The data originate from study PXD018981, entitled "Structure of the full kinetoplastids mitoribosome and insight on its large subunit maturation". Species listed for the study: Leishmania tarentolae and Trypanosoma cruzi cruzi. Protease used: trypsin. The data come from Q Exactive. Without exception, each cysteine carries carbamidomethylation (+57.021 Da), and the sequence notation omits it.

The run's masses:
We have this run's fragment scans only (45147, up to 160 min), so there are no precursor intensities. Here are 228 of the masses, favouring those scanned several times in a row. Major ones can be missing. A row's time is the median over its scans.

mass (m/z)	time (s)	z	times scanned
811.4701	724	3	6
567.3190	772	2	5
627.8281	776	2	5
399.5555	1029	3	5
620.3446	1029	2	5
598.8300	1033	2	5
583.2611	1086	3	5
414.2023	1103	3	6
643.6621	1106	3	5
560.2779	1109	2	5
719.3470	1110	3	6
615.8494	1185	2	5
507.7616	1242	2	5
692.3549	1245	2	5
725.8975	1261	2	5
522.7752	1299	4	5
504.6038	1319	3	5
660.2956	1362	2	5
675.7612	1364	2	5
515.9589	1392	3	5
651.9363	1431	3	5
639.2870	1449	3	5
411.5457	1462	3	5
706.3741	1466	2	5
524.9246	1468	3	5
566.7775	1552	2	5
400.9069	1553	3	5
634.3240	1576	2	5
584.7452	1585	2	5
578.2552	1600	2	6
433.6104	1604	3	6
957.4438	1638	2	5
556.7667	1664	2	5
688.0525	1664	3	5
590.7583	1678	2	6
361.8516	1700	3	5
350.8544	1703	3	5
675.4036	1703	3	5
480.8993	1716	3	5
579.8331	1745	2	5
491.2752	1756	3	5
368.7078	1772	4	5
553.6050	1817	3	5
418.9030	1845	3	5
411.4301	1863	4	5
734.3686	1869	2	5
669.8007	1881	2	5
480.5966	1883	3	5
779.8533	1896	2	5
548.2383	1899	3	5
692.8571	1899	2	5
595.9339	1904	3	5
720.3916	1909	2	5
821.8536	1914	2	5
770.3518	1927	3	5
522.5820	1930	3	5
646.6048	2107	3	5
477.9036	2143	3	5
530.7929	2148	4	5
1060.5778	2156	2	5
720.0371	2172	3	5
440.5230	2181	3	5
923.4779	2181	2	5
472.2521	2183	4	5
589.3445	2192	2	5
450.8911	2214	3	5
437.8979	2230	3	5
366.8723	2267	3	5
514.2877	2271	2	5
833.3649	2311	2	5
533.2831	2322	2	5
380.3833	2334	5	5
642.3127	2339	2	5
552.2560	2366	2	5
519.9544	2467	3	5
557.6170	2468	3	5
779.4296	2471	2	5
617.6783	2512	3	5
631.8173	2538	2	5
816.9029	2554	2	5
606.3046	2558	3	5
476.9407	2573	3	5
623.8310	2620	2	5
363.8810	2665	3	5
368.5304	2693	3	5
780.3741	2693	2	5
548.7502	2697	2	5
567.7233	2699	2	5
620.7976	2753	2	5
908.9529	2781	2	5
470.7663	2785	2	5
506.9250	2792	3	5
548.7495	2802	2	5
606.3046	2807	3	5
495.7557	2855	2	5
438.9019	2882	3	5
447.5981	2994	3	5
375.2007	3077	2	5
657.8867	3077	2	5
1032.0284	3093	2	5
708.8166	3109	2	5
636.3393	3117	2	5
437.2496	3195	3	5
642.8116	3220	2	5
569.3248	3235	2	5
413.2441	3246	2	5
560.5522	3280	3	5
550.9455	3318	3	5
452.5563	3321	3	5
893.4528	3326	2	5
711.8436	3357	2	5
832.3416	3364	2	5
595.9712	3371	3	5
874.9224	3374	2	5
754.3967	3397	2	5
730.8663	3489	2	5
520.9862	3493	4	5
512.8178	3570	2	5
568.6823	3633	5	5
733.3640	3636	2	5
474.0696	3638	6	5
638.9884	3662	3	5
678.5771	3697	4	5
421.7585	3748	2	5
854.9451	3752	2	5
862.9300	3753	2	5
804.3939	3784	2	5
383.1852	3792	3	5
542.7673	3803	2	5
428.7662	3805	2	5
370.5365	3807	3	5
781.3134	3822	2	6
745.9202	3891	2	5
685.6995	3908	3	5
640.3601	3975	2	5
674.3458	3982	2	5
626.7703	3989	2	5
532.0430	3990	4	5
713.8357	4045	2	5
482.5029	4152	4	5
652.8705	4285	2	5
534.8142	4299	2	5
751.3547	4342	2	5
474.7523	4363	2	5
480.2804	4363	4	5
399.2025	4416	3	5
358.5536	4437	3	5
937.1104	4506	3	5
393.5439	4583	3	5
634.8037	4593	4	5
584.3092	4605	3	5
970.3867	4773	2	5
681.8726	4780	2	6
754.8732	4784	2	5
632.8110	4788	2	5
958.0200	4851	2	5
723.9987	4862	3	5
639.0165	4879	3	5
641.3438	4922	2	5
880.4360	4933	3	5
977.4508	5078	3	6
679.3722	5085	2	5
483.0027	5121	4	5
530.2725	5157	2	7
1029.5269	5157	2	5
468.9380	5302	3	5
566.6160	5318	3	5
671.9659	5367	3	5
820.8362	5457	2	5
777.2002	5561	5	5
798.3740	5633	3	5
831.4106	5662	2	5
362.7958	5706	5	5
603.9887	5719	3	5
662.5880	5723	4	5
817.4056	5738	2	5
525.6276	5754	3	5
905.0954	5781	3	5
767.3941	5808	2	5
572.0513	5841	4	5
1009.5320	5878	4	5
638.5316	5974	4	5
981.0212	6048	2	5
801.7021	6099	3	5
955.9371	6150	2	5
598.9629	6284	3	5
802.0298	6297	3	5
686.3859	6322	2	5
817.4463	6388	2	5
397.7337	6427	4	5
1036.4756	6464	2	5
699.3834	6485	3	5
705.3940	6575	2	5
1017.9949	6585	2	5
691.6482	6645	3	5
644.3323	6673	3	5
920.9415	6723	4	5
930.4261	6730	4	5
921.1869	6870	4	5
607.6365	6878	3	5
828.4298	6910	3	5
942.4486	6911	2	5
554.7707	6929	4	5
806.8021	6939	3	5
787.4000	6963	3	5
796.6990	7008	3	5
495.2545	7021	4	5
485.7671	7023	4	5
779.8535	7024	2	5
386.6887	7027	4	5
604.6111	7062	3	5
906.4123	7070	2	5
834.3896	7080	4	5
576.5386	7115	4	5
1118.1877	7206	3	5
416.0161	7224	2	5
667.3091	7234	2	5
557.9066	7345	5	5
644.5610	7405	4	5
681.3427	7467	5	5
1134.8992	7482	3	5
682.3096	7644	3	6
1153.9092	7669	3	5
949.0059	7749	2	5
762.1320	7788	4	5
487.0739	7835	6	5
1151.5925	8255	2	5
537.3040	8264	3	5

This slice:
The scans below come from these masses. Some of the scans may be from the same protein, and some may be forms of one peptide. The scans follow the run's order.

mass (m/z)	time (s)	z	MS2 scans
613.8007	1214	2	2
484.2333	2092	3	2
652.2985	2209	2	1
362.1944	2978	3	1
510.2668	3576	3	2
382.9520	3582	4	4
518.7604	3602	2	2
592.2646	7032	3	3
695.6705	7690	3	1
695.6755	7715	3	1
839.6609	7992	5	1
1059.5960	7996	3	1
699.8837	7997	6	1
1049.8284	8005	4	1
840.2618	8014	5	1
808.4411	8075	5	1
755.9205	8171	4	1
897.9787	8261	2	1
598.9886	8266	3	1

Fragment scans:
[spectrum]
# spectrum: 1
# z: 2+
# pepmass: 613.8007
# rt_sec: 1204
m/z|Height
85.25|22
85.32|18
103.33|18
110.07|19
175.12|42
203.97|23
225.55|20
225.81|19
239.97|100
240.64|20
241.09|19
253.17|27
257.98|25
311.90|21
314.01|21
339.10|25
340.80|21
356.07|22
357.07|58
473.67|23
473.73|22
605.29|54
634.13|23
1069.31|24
Likeliest peptide: unidentified

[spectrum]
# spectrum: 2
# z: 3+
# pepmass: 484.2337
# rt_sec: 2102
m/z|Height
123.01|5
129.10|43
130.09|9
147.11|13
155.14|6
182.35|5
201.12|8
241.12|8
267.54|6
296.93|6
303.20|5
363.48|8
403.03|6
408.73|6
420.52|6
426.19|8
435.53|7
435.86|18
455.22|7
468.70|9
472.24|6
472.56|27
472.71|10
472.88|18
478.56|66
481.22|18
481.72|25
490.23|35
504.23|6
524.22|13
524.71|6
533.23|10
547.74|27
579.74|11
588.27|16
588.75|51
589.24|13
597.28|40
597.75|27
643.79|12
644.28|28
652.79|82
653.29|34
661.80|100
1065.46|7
Likeliest peptide: no confident match

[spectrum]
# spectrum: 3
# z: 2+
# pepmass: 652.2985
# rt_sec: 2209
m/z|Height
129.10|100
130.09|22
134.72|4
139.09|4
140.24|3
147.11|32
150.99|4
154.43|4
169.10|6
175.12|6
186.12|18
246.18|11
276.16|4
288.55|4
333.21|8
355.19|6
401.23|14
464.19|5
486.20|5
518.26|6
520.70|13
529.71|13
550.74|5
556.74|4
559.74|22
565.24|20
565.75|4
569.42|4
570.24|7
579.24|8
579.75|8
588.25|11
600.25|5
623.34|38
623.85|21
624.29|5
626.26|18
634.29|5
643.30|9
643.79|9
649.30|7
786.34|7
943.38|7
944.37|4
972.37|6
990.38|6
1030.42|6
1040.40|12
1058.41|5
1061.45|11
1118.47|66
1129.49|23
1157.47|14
Likeliest peptide: no reliable match

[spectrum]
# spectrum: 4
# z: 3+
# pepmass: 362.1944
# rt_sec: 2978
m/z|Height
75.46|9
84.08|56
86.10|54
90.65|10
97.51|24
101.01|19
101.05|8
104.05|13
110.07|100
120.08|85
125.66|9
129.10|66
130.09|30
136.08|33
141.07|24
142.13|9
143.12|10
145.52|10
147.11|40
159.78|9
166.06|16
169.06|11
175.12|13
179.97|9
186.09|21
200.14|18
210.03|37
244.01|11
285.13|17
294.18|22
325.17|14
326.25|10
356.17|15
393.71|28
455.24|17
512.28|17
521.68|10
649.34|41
Likeliest peptide: ANIHHFAFK, near certain
Labelled peaks: 84.08 is imm(K-NH3) | 86.10 is imm(L/I) | 110.07 is imm(H) | 120.08 is imm(F) | 129.10 is y1-H2O | 130.09 is y1-NH3 | 147.11 is y1 | 169.06 is b2-NH3 | 186.09 is b2 | 285.13 is internal HF | 294.18 is y2 | 325.17 is y5++ | 356.17 is internal HFA | 393.71 is y6++ | 512.28 is y4 | 649.34 is y5

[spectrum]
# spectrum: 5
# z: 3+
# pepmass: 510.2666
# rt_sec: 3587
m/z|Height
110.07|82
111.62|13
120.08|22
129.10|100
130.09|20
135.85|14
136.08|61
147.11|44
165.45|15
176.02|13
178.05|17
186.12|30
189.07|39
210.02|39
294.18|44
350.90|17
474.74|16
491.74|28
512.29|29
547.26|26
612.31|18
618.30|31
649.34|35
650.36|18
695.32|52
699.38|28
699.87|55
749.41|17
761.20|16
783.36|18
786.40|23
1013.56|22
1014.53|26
Against scan 4, the neutral mass is about 444.22 Da heavier. Recurring here: that scan's y1, y2, y4 and y5.
Likeliest peptide: MGAGKANIHHFAFK, near certain
Labelled peaks: 110.07 is imm(H) | 120.08 is imm(F) | 129.10 is y1-H2O | 130.09 is y1-NH3 | 147.11 is y1 | 189.07 is b2 | 294.18 is y2 | 512.29 is y4 | 618.30 is b12++ | 649.34 is y5 | 699.38 is y13++ | 786.40 is y6

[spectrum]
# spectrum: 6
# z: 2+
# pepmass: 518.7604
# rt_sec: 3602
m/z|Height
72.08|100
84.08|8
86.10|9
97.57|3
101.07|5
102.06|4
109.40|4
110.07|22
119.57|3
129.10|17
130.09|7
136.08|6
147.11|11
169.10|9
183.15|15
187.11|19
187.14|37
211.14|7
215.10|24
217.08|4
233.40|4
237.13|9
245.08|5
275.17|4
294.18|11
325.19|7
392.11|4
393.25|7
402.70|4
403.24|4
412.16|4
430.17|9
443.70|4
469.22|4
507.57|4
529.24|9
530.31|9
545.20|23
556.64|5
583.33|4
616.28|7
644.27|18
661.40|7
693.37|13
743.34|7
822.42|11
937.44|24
Likeliest peptide: VDEYHVFK, near certain
Labelled peaks: 72.08 is imm(V) | 84.08 is imm(K-NH3) | 102.06 is imm(E) | 110.07 is imm(H) | 129.10 is y1-H2O | 130.09 is y1-NH3 | 136.08 is imm(Y) | 147.11 is y1 | 187.11 is a2 | 215.10 is b2 | 217.08 is internal DE-CO | 237.13 is internal HV | 245.08 is internal DE | 294.18 is y2 | 393.25 is y3 | 402.70 is y6-H2O++ | 412.16 is internal EYH-H2O | 430.17 is internal EYH | 469.22 is y7++ | 529.24 is internal EYHV | 530.31 is y4 | 545.20 is internal DEYH | 616.28 is a5 | 644.27 is b5 | 693.37 is y5 | 743.34 is b6 | 822.42 is y6 | 937.44 is y7

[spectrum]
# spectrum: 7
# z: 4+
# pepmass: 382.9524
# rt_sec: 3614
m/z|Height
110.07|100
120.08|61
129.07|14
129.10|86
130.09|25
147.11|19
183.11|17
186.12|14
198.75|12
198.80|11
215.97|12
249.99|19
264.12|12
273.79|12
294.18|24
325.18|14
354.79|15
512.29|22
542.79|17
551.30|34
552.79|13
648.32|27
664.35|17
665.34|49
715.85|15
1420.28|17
The same neutral mass as scan 5, in a different charge state and at about the same time. Shared peaks include scan 5's y1, y2 and y4.
Likeliest peptide: MGAGKANIHHFAFK, very likely
Labelled peaks: 110.07 is imm(H) | 120.08 is imm(F) | 129.07 is internal GA | 129.10 is y1-H2O | 130.09 is y1-NH3 | 147.11 is y1 | 183.11 is y3++ | 186.12 is internal GK | 294.18 is y2 | 325.18 is y5++ | 512.29 is y4 | 542.79 is y9++

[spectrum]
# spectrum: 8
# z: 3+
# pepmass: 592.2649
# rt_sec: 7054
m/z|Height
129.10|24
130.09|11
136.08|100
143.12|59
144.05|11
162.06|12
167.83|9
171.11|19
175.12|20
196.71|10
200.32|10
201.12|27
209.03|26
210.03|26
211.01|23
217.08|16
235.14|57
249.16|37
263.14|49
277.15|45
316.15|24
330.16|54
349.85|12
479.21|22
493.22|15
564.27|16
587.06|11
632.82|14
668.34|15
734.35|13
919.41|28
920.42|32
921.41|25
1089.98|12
Likeliest peptide: unknown

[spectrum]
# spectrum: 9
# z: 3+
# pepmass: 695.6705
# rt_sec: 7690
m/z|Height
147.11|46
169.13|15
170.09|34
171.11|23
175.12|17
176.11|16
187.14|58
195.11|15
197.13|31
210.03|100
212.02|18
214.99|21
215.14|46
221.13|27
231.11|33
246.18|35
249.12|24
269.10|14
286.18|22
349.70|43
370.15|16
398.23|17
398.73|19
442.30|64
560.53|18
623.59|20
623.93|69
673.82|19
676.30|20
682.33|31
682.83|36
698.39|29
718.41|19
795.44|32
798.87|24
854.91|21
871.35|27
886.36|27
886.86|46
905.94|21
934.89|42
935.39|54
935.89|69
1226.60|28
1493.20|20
Likeliest peptide: GAFTLTMHTDYEEFPVVK, very likely
Labelled peaks: 147.11 is y1 | 246.18 is y2 | 442.30 is y4 | 673.82 is y11-NH3++ | 682.33 is y11++ | 682.83 is y11++ M+1 | 718.41 is y6 | 854.91 is y14++ | 1226.60 is y10

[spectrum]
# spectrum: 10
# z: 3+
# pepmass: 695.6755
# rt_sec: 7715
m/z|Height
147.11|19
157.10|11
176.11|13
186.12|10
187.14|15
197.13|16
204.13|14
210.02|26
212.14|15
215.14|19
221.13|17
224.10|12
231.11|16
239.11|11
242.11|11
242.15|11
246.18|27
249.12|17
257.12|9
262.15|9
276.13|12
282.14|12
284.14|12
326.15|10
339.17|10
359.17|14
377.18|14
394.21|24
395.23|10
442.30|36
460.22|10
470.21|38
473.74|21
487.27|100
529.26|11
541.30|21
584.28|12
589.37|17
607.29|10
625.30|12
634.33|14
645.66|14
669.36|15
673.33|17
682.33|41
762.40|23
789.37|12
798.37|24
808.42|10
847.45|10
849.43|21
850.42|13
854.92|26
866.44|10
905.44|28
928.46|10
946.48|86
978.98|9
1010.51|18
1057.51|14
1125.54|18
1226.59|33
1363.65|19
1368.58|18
The same precursor as scan 9 and at about the same time. The peaks in common include that scan's y1, y2, y4, y10, y11++ and y14++.
Likeliest peptide: GAFTLTMHTDYEEFPVVK, very likely
Labelled peaks: 147.11 is y1 | 246.18 is y2 | 276.13 is b3 | 359.17 is b4-H2O | 377.18 is b4 | 442.30 is y4 | 589.37 is y5 | 673.33 is y11-H2O++ | 682.33 is y11++ | 789.37 is y13-H2O++ | 798.37 is y13++ | 847.45 is y7 | 854.92 is y14++ | 905.44 is y15++ | 978.98 is y16++ | 1010.51 is y8 | 1125.54 is y9 | 1226.59 is y10 | 1363.65 is y11

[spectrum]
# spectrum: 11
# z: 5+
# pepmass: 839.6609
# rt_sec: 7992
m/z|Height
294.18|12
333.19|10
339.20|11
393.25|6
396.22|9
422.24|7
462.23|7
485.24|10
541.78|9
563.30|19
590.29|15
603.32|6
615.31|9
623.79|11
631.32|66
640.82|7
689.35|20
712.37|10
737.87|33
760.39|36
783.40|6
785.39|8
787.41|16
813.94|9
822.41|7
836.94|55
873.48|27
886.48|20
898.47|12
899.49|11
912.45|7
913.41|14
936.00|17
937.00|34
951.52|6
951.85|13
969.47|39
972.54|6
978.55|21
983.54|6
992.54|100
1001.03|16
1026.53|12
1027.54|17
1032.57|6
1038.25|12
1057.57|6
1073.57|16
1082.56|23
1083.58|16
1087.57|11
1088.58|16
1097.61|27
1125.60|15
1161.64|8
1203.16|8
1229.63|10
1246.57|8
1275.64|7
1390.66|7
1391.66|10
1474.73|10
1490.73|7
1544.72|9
Against scan 6, this peptide measures about 3157.76 Da heavier. Shared peaks include that scan's y2, y3 and y6.
Likeliest peptide: RLNQAEAEGIFLAGRPFIPLQTVVVPQGRVDEYHVFK, near certain
Labelled peaks: 294.18 is y2 | 339.20 is internal PLQ | 393.25 is y3 | 485.24 is b9++ | 541.78 is b10++ | 615.31 is b11++ | 689.35 is y11++ | 712.37 is b6 | 737.87 is y12++ | 783.40 is b7 | 787.41 is y13++ | 813.94 is b15++ | 822.41 is y6 | 836.94 is y14++ | 886.48 is y15++ | 912.45 is b8 | 936.00 is b17++ | 937.00 is y16++ | 951.52 is y25+++ | 951.85 is y25+++ M+1 | 969.47 is b9 | 983.54 is b18-H2O++ | 992.54 is b18++ | 1001.03 is y17++ | 1038.25 is y27+++ | 1057.57 is y18++ | 1082.56 is b10 | 1097.61 is b20++ | 1161.64 is b21++ | 1203.16 is b22-H2O++ | 1229.63 is b11 | 1474.73 is y12

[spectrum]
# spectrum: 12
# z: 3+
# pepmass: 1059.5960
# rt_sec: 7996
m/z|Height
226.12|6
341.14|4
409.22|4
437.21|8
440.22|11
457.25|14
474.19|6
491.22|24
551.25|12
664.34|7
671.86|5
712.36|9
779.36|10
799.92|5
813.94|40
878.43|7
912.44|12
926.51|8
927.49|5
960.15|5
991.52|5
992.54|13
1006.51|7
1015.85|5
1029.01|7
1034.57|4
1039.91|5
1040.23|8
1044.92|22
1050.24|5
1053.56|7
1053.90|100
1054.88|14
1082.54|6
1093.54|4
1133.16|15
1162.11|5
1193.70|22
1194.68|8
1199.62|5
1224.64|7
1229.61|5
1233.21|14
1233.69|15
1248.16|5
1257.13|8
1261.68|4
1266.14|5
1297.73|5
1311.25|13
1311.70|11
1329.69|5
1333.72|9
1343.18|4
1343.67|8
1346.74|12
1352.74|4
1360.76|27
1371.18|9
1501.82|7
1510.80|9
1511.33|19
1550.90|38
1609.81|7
Against scan 11, this peptide measures about 1017.50 Da lighter. Shared peaks include that scan's b6, b8, b10, b11, b15++ and b18++.
Likeliest peptide: RLNQAEAEGIFLAGRPFIPLQTVVVPQGR, very likely
Labelled peaks: 226.12 is internal PQ | 440.22 is y4-NH3 | 457.25 is y4 | 671.86 is b12++ | 712.36 is b6 | 813.94 is b15++ | 912.44 is b8 | 927.49 is b17-NH3++ | 992.54 is b18++ | 1053.90 is parent-NH3+++ | 1082.54 is b10 | 1133.16 is y21++ | 1193.70 is y11 | 1229.61 is b11 | 1233.21 is y23++ | 1261.68 is b23++ | 1297.73 is y24++ | 1311.25 is b24++ | 1360.76 is b25++ | 1501.82 is b28++ | 1550.90 is y14

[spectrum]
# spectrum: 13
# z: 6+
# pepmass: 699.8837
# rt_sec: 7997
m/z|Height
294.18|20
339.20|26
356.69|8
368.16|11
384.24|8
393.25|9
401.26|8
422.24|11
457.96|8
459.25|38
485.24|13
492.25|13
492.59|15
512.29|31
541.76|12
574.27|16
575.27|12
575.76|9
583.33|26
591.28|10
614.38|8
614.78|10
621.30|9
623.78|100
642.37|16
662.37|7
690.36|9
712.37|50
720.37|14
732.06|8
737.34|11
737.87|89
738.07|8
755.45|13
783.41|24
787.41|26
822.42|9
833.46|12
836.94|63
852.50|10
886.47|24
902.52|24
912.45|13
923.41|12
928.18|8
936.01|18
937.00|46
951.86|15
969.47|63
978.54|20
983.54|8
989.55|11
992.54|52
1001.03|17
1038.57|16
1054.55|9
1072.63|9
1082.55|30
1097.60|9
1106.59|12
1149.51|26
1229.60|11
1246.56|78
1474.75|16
The same neutral mass as scan 11, in a different charge state and at about the same time. Shared peaks include that scan's y6, y12, y12++, y13++, y14++, y15++, y16++ and y17++.
Likeliest peptide: RLNQAEAEGIFLAGRPFIPLQTVVVPQGRVDEYHVFK, near certain
Labelled peaks: 294.18 is y2 | 339.20 is internal PLQ | 356.69 is b6++ | 384.24 is b3 | 393.25 is y3 | 485.24 is b9++ | 492.25 is y12+++ | 492.59 is y12+++ M+1 | 512.29 is b4 | 583.33 is b5 | 712.37 is b6 | 737.87 is y12++ | 783.41 is b7 | 787.41 is y13++ | 822.42 is y6 | 836.94 is y14++ | 886.47 is y15++ | 912.45 is b8 | 936.01 is b17++ | 937.00 is y16++ | 969.47 is b9 | 983.54 is b18-H2O++ | 992.54 is b18++ | 1001.03 is y17++ | 1054.55 is a10 | 1082.55 is b10 | 1097.60 is b20++ | 1474.75 is y12

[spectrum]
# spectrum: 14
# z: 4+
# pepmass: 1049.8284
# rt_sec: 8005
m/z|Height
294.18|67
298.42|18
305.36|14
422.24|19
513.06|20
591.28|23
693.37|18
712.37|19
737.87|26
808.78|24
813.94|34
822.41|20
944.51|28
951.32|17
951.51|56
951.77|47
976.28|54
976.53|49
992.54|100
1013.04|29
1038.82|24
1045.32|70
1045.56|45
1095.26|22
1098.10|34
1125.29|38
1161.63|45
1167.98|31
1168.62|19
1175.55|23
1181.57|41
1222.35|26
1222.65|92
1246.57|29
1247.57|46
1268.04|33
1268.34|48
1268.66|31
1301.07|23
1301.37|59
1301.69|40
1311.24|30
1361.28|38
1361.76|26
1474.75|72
Likeliest peptide: RLNQAEAEGIFLAGRPFIPLQTVVVPQGRVDEYHVFK picked at isotope +2, very likely
Labelled peaks: 294.18 is y2 | 693.37 is y5 | 712.37 is b6 | 737.87 is y12++ | 813.94 is b15++ | 822.41 is y6 | 951.51 is y25+++ | 992.54 is b18++ | 1161.63 is b21++ | 1167.98 is b32+++ | 1311.24 is b24++ | 1474.75 is y12

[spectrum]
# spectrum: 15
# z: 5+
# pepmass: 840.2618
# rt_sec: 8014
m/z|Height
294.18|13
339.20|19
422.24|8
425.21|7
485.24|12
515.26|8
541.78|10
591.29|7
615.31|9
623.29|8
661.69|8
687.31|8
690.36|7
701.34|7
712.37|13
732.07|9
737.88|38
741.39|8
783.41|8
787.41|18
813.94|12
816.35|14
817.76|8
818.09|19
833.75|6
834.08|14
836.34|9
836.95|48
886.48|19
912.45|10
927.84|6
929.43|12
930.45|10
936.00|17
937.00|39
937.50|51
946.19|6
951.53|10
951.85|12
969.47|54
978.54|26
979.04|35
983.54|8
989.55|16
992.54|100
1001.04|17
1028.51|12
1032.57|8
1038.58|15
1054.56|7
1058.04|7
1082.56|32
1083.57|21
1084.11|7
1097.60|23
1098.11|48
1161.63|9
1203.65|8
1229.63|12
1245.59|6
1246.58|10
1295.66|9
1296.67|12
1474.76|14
Likeliest peptide: RLNQAEAEGIFLAGRPFIPLQTVVVPQGRVDEYHVFK picked at isotope +3, near certain
Labelled peaks: 294.18 is y2 | 339.20 is internal PLQ | 485.24 is b9++ | 541.78 is b10++ | 615.31 is b11++ | 712.37 is b6 | 732.07 is b20+++ | 737.88 is y12++ | 783.41 is b7 | 787.41 is y13++ | 813.94 is b15++ | 836.95 is y14++ | 886.48 is y15++ | 912.45 is b8 | 927.84 is y24+++ | 936.00 is b17++ | 937.00 is y16++ | 937.50 is y16++ M+1 | 951.53 is y25+++ | 969.47 is b9 | 983.54 is b18-H2O++ | 992.54 is b18++ | 1001.04 is y17++ | 1032.57 is b19-NH3++ | 1054.56 is a10 | 1082.56 is b10 | 1097.60 is b20++ | 1098.11 is b20++ M+1 | 1161.63 is b21++ | 1203.65 is b22-NH3++ | 1229.63 is b11 | 1474.76 is y12

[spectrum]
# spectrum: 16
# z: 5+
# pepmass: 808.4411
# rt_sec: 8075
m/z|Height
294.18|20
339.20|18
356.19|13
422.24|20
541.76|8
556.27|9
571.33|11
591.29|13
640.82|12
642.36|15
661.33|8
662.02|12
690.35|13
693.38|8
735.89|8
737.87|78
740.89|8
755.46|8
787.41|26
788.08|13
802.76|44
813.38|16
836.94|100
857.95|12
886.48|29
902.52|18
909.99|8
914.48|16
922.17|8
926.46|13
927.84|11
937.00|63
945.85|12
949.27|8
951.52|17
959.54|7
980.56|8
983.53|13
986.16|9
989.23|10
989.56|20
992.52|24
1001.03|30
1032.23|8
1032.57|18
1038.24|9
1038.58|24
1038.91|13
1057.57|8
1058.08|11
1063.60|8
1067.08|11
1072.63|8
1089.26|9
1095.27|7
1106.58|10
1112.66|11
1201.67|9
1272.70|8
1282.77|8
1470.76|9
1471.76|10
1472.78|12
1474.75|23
Relative to scan 13, this peptide measures about 156.09 Da lighter. The peaks in common include scan 13's y2, y12, y12++, y13++, y14++, y15++, y16++ and y17++. Moved by the same mass, divided by the ion's charge: scan 13's b6 to 556.27 (b5 here), b9 to 813.38 (b8 here), b10 to 926.46 (b9 here), b17++ to 857.95 (b16++ here), b18++ to 914.48 (b17++ here).
Likeliest peptide: LNQAEAEGIFLAGRPFIPLQTVVVPQGRVDEYHVFK, near certain
Labelled peaks: 294.18 is y2 | 339.20 is internal PLQ | 356.19 is b3 | 556.27 is b5 | 693.38 is y5 | 735.89 is b14++ | 737.87 is y12++ | 787.41 is y13++ | 813.38 is b8 | 836.94 is y14++ | 857.95 is b16++ | 886.48 is y15++ | 914.48 is b17++ | 926.46 is b9 | 927.84 is y24+++ | 937.00 is y16++ | 951.52 is y25+++ | 989.23 is y26+++ | 989.56 is y26+++ M+1 | 992.52 is y17-NH3++ | 1001.03 is y17++ | 1038.24 is y27+++ | 1038.58 is y27+++ M+1 | 1057.57 is y18++ | 1058.08 is y18++ M+1 | 1470.76 is b14 | 1471.76 is b14 M+1 | 1474.75 is y12

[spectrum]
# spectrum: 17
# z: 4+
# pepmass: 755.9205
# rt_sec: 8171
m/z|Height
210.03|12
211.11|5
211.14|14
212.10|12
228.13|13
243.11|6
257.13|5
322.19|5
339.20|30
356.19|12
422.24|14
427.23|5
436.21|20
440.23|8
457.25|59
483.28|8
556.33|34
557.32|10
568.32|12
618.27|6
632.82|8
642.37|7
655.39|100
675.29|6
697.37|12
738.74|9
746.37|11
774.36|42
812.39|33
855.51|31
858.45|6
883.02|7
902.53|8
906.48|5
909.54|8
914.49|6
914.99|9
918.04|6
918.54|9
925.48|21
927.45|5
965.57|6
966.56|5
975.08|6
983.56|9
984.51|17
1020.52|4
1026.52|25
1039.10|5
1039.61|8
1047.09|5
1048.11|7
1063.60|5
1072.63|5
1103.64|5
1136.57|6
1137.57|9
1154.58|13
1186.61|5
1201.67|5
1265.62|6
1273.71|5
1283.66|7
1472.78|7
Likeliest peptide: LNQAEAEGIFLAGRPFIPLQTVVVPQGR, very likely
Labelled peaks: 211.11 is b2-NH3 | 211.14 is internal IP | 228.13 is b2 | 243.11 is internal NQ | 339.20 is internal PLQ | 356.19 is b3 | 427.23 is b4 | 440.23 is y4-NH3 | 457.25 is y4 | 483.28 is y9-H2O++ | 556.33 is y5 | 655.39 is y6 | 855.51 is y8 | 909.54 is y17-NH3++ | 914.49 is b17++ | 914.99 is b17++ M+1 | 918.04 is y17++ | 918.54 is y17++ M+1 | 965.57 is y18-H2O++ | 983.56 is y9 | 1039.10 is y19-H2O++ | 1039.61 is y19-NH3++ | 1048.11 is y19++ | 1186.61 is b11 | 1273.71 is b24-H2O++

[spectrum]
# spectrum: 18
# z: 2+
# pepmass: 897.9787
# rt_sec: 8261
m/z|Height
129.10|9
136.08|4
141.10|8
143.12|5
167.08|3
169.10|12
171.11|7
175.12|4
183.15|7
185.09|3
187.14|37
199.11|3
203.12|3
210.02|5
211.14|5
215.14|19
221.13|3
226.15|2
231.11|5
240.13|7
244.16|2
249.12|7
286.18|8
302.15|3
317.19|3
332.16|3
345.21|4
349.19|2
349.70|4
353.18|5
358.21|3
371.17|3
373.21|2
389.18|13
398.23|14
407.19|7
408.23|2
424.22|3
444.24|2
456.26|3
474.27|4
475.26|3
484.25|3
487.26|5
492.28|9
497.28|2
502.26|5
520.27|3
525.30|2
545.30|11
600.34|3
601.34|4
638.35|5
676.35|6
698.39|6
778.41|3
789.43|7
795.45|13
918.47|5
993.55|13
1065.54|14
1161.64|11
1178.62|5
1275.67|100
Likeliest peptide: FTTGIPLFEIMPVSSR, near certain
Labelled peaks: 143.12 is internal GI-CO | 171.11 is internal GI | 175.12 is y1 | 183.15 is internal IP-CO | 211.14 is internal IP | 221.13 is a2 | 231.11 is b2-H2O | 249.12 is b2 | 332.16 is b3-H2O | 349.19 is y3 | 358.21 is internal PLF | 373.21 is internal TTGI | 389.18 is b4-H2O | 407.19 is b4 | 487.26 is internal PLFE | 492.28 is a5 | 502.26 is b5-H2O | 520.27 is b5 | 545.30 is y5 | 600.34 is internal PLFEI | 638.35 is y11++ | 676.35 is y6 | 789.43 is y7 | 918.47 is y8 | 1065.54 is y9 | 1178.62 is y10 | 1275.67 is y11

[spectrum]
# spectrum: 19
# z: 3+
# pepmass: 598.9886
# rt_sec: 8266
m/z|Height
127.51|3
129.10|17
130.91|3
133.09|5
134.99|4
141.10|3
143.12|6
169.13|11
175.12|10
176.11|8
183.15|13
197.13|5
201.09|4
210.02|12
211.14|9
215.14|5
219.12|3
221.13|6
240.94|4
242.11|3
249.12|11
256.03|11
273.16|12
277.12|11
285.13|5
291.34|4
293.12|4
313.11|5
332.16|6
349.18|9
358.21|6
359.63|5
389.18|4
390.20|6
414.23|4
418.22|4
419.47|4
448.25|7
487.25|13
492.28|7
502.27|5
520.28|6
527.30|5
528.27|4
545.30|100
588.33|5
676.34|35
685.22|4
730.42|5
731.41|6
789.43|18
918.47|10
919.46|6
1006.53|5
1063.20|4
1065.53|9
Same neutral mass as scan 18, in a different charge state and at about the same time. The peaks in common include scan 18's b2, y1, y3, y5, y6, y7, y8 and y9.
Likeliest peptide: FTTGIPLFEIMPVSSR, near certain
Labelled peaks: 169.13 is internal PV-CO | 175.12 is y1 | 183.15 is internal IP-CO | 197.13 is internal PV | 211.14 is internal IP | 221.13 is a2 | 249.12 is b2 | 273.16 is y5++ | 277.12 is internal FE | 332.16 is b3-H2O | 349.18 is y3 | 358.21 is internal PLF | 389.18 is b4-H2O | 390.20 is internal LFE | 448.25 is y4 | 487.25 is internal PLFE | 502.27 is b5-H2O | 527.30 is y5-H2O | 528.27 is y5-NH3 | 545.30 is y5 | 676.34 is y6 | 730.42 is b7 | 789.43 is y7 | 918.47 is y8 | 1006.53 is b9 | 1065.53 is y9

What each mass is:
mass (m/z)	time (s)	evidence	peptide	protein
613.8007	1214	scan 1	not assigned	-
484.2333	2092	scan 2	not assigned	-
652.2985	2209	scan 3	not assigned	-
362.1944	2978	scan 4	ANIHHFAFK	Putative 50S ribosomal protein L16 (A0A2V2X0U1)
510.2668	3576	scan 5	MGAGKANIHHFAFK	Putative 50S ribosomal protein L16 (A0A2V2X0U1)
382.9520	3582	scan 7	MGAGKANIHHFAFK	Putative 50S ribosomal protein L16 (A0A2V2X0U1)
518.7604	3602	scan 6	VDEYHVFK	Putative 50S ribosomal protein L16 (A0A2V2X0U1)
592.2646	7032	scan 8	not assigned	-
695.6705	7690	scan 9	GAFTLTMHTDYEEFPVVK	Putative 50S ribosomal protein L16 (A0A2V2X0U1)
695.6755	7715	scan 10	GAFTLTMHTDYEEFPVVK	Putative 50S ribosomal protein L16 (A0A2V2X0U1)
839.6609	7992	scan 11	RLNQAEAEGIFLAGRPFIPLQTVVVPQGRVDEYHVFK	Putative 50S ribosomal protein L16 (A0A2V2X0U1)
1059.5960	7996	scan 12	RLNQAEAEGIFLAGRPFIPLQTVVVPQGR	Putative 50S ribosomal protein L16 (A0A2V2X0U1)
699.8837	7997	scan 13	RLNQAEAEGIFLAGRPFIPLQTVVVPQGRVDEYHVFK	Putative 50S ribosomal protein L16 (A0A2V2X0U1)
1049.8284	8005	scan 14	RLNQAEAEGIFLAGRPFIPLQTVVVPQGRVDEYHVFK picked at isotope +2	Putative 50S ribosomal protein L16 (A0A2V2X0U1)
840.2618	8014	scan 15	RLNQAEAEGIFLAGRPFIPLQTVVVPQGRVDEYHVFK picked at isotope +3	Putative 50S ribosomal protein L16 (A0A2V2X0U1)
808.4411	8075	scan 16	LNQAEAEGIFLAGRPFIPLQTVVVPQGRVDEYHVFK	Putative 50S ribosomal protein L16 (A0A2V2X0U1)
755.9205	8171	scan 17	LNQAEAEGIFLAGRPFIPLQTVVVPQGR	Putative 50S ribosomal protein L16 (A0A2V2X0U1)
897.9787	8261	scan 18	FTTGIPLFEIMPVSSR	Putative 50S ribosomal protein L16 (A0A2V2X0U1)
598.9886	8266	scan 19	FTTGIPLFEIMPVSSR	Putative 50S ribosomal protein L16 (A0A2V2X0U1)

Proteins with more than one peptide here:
- Scans 4, 5, 6, 7, 9, 10, 11, 12, 13, 14, 15, 16, 17, 18 and 19: 9 peptides of Putative 50S ribosomal protein L16 (C3747_101g14, A0A2V2X0U1, Trypanosoma cruzi). These scans cover residues 76-93 and 100-166 of its 166 residues.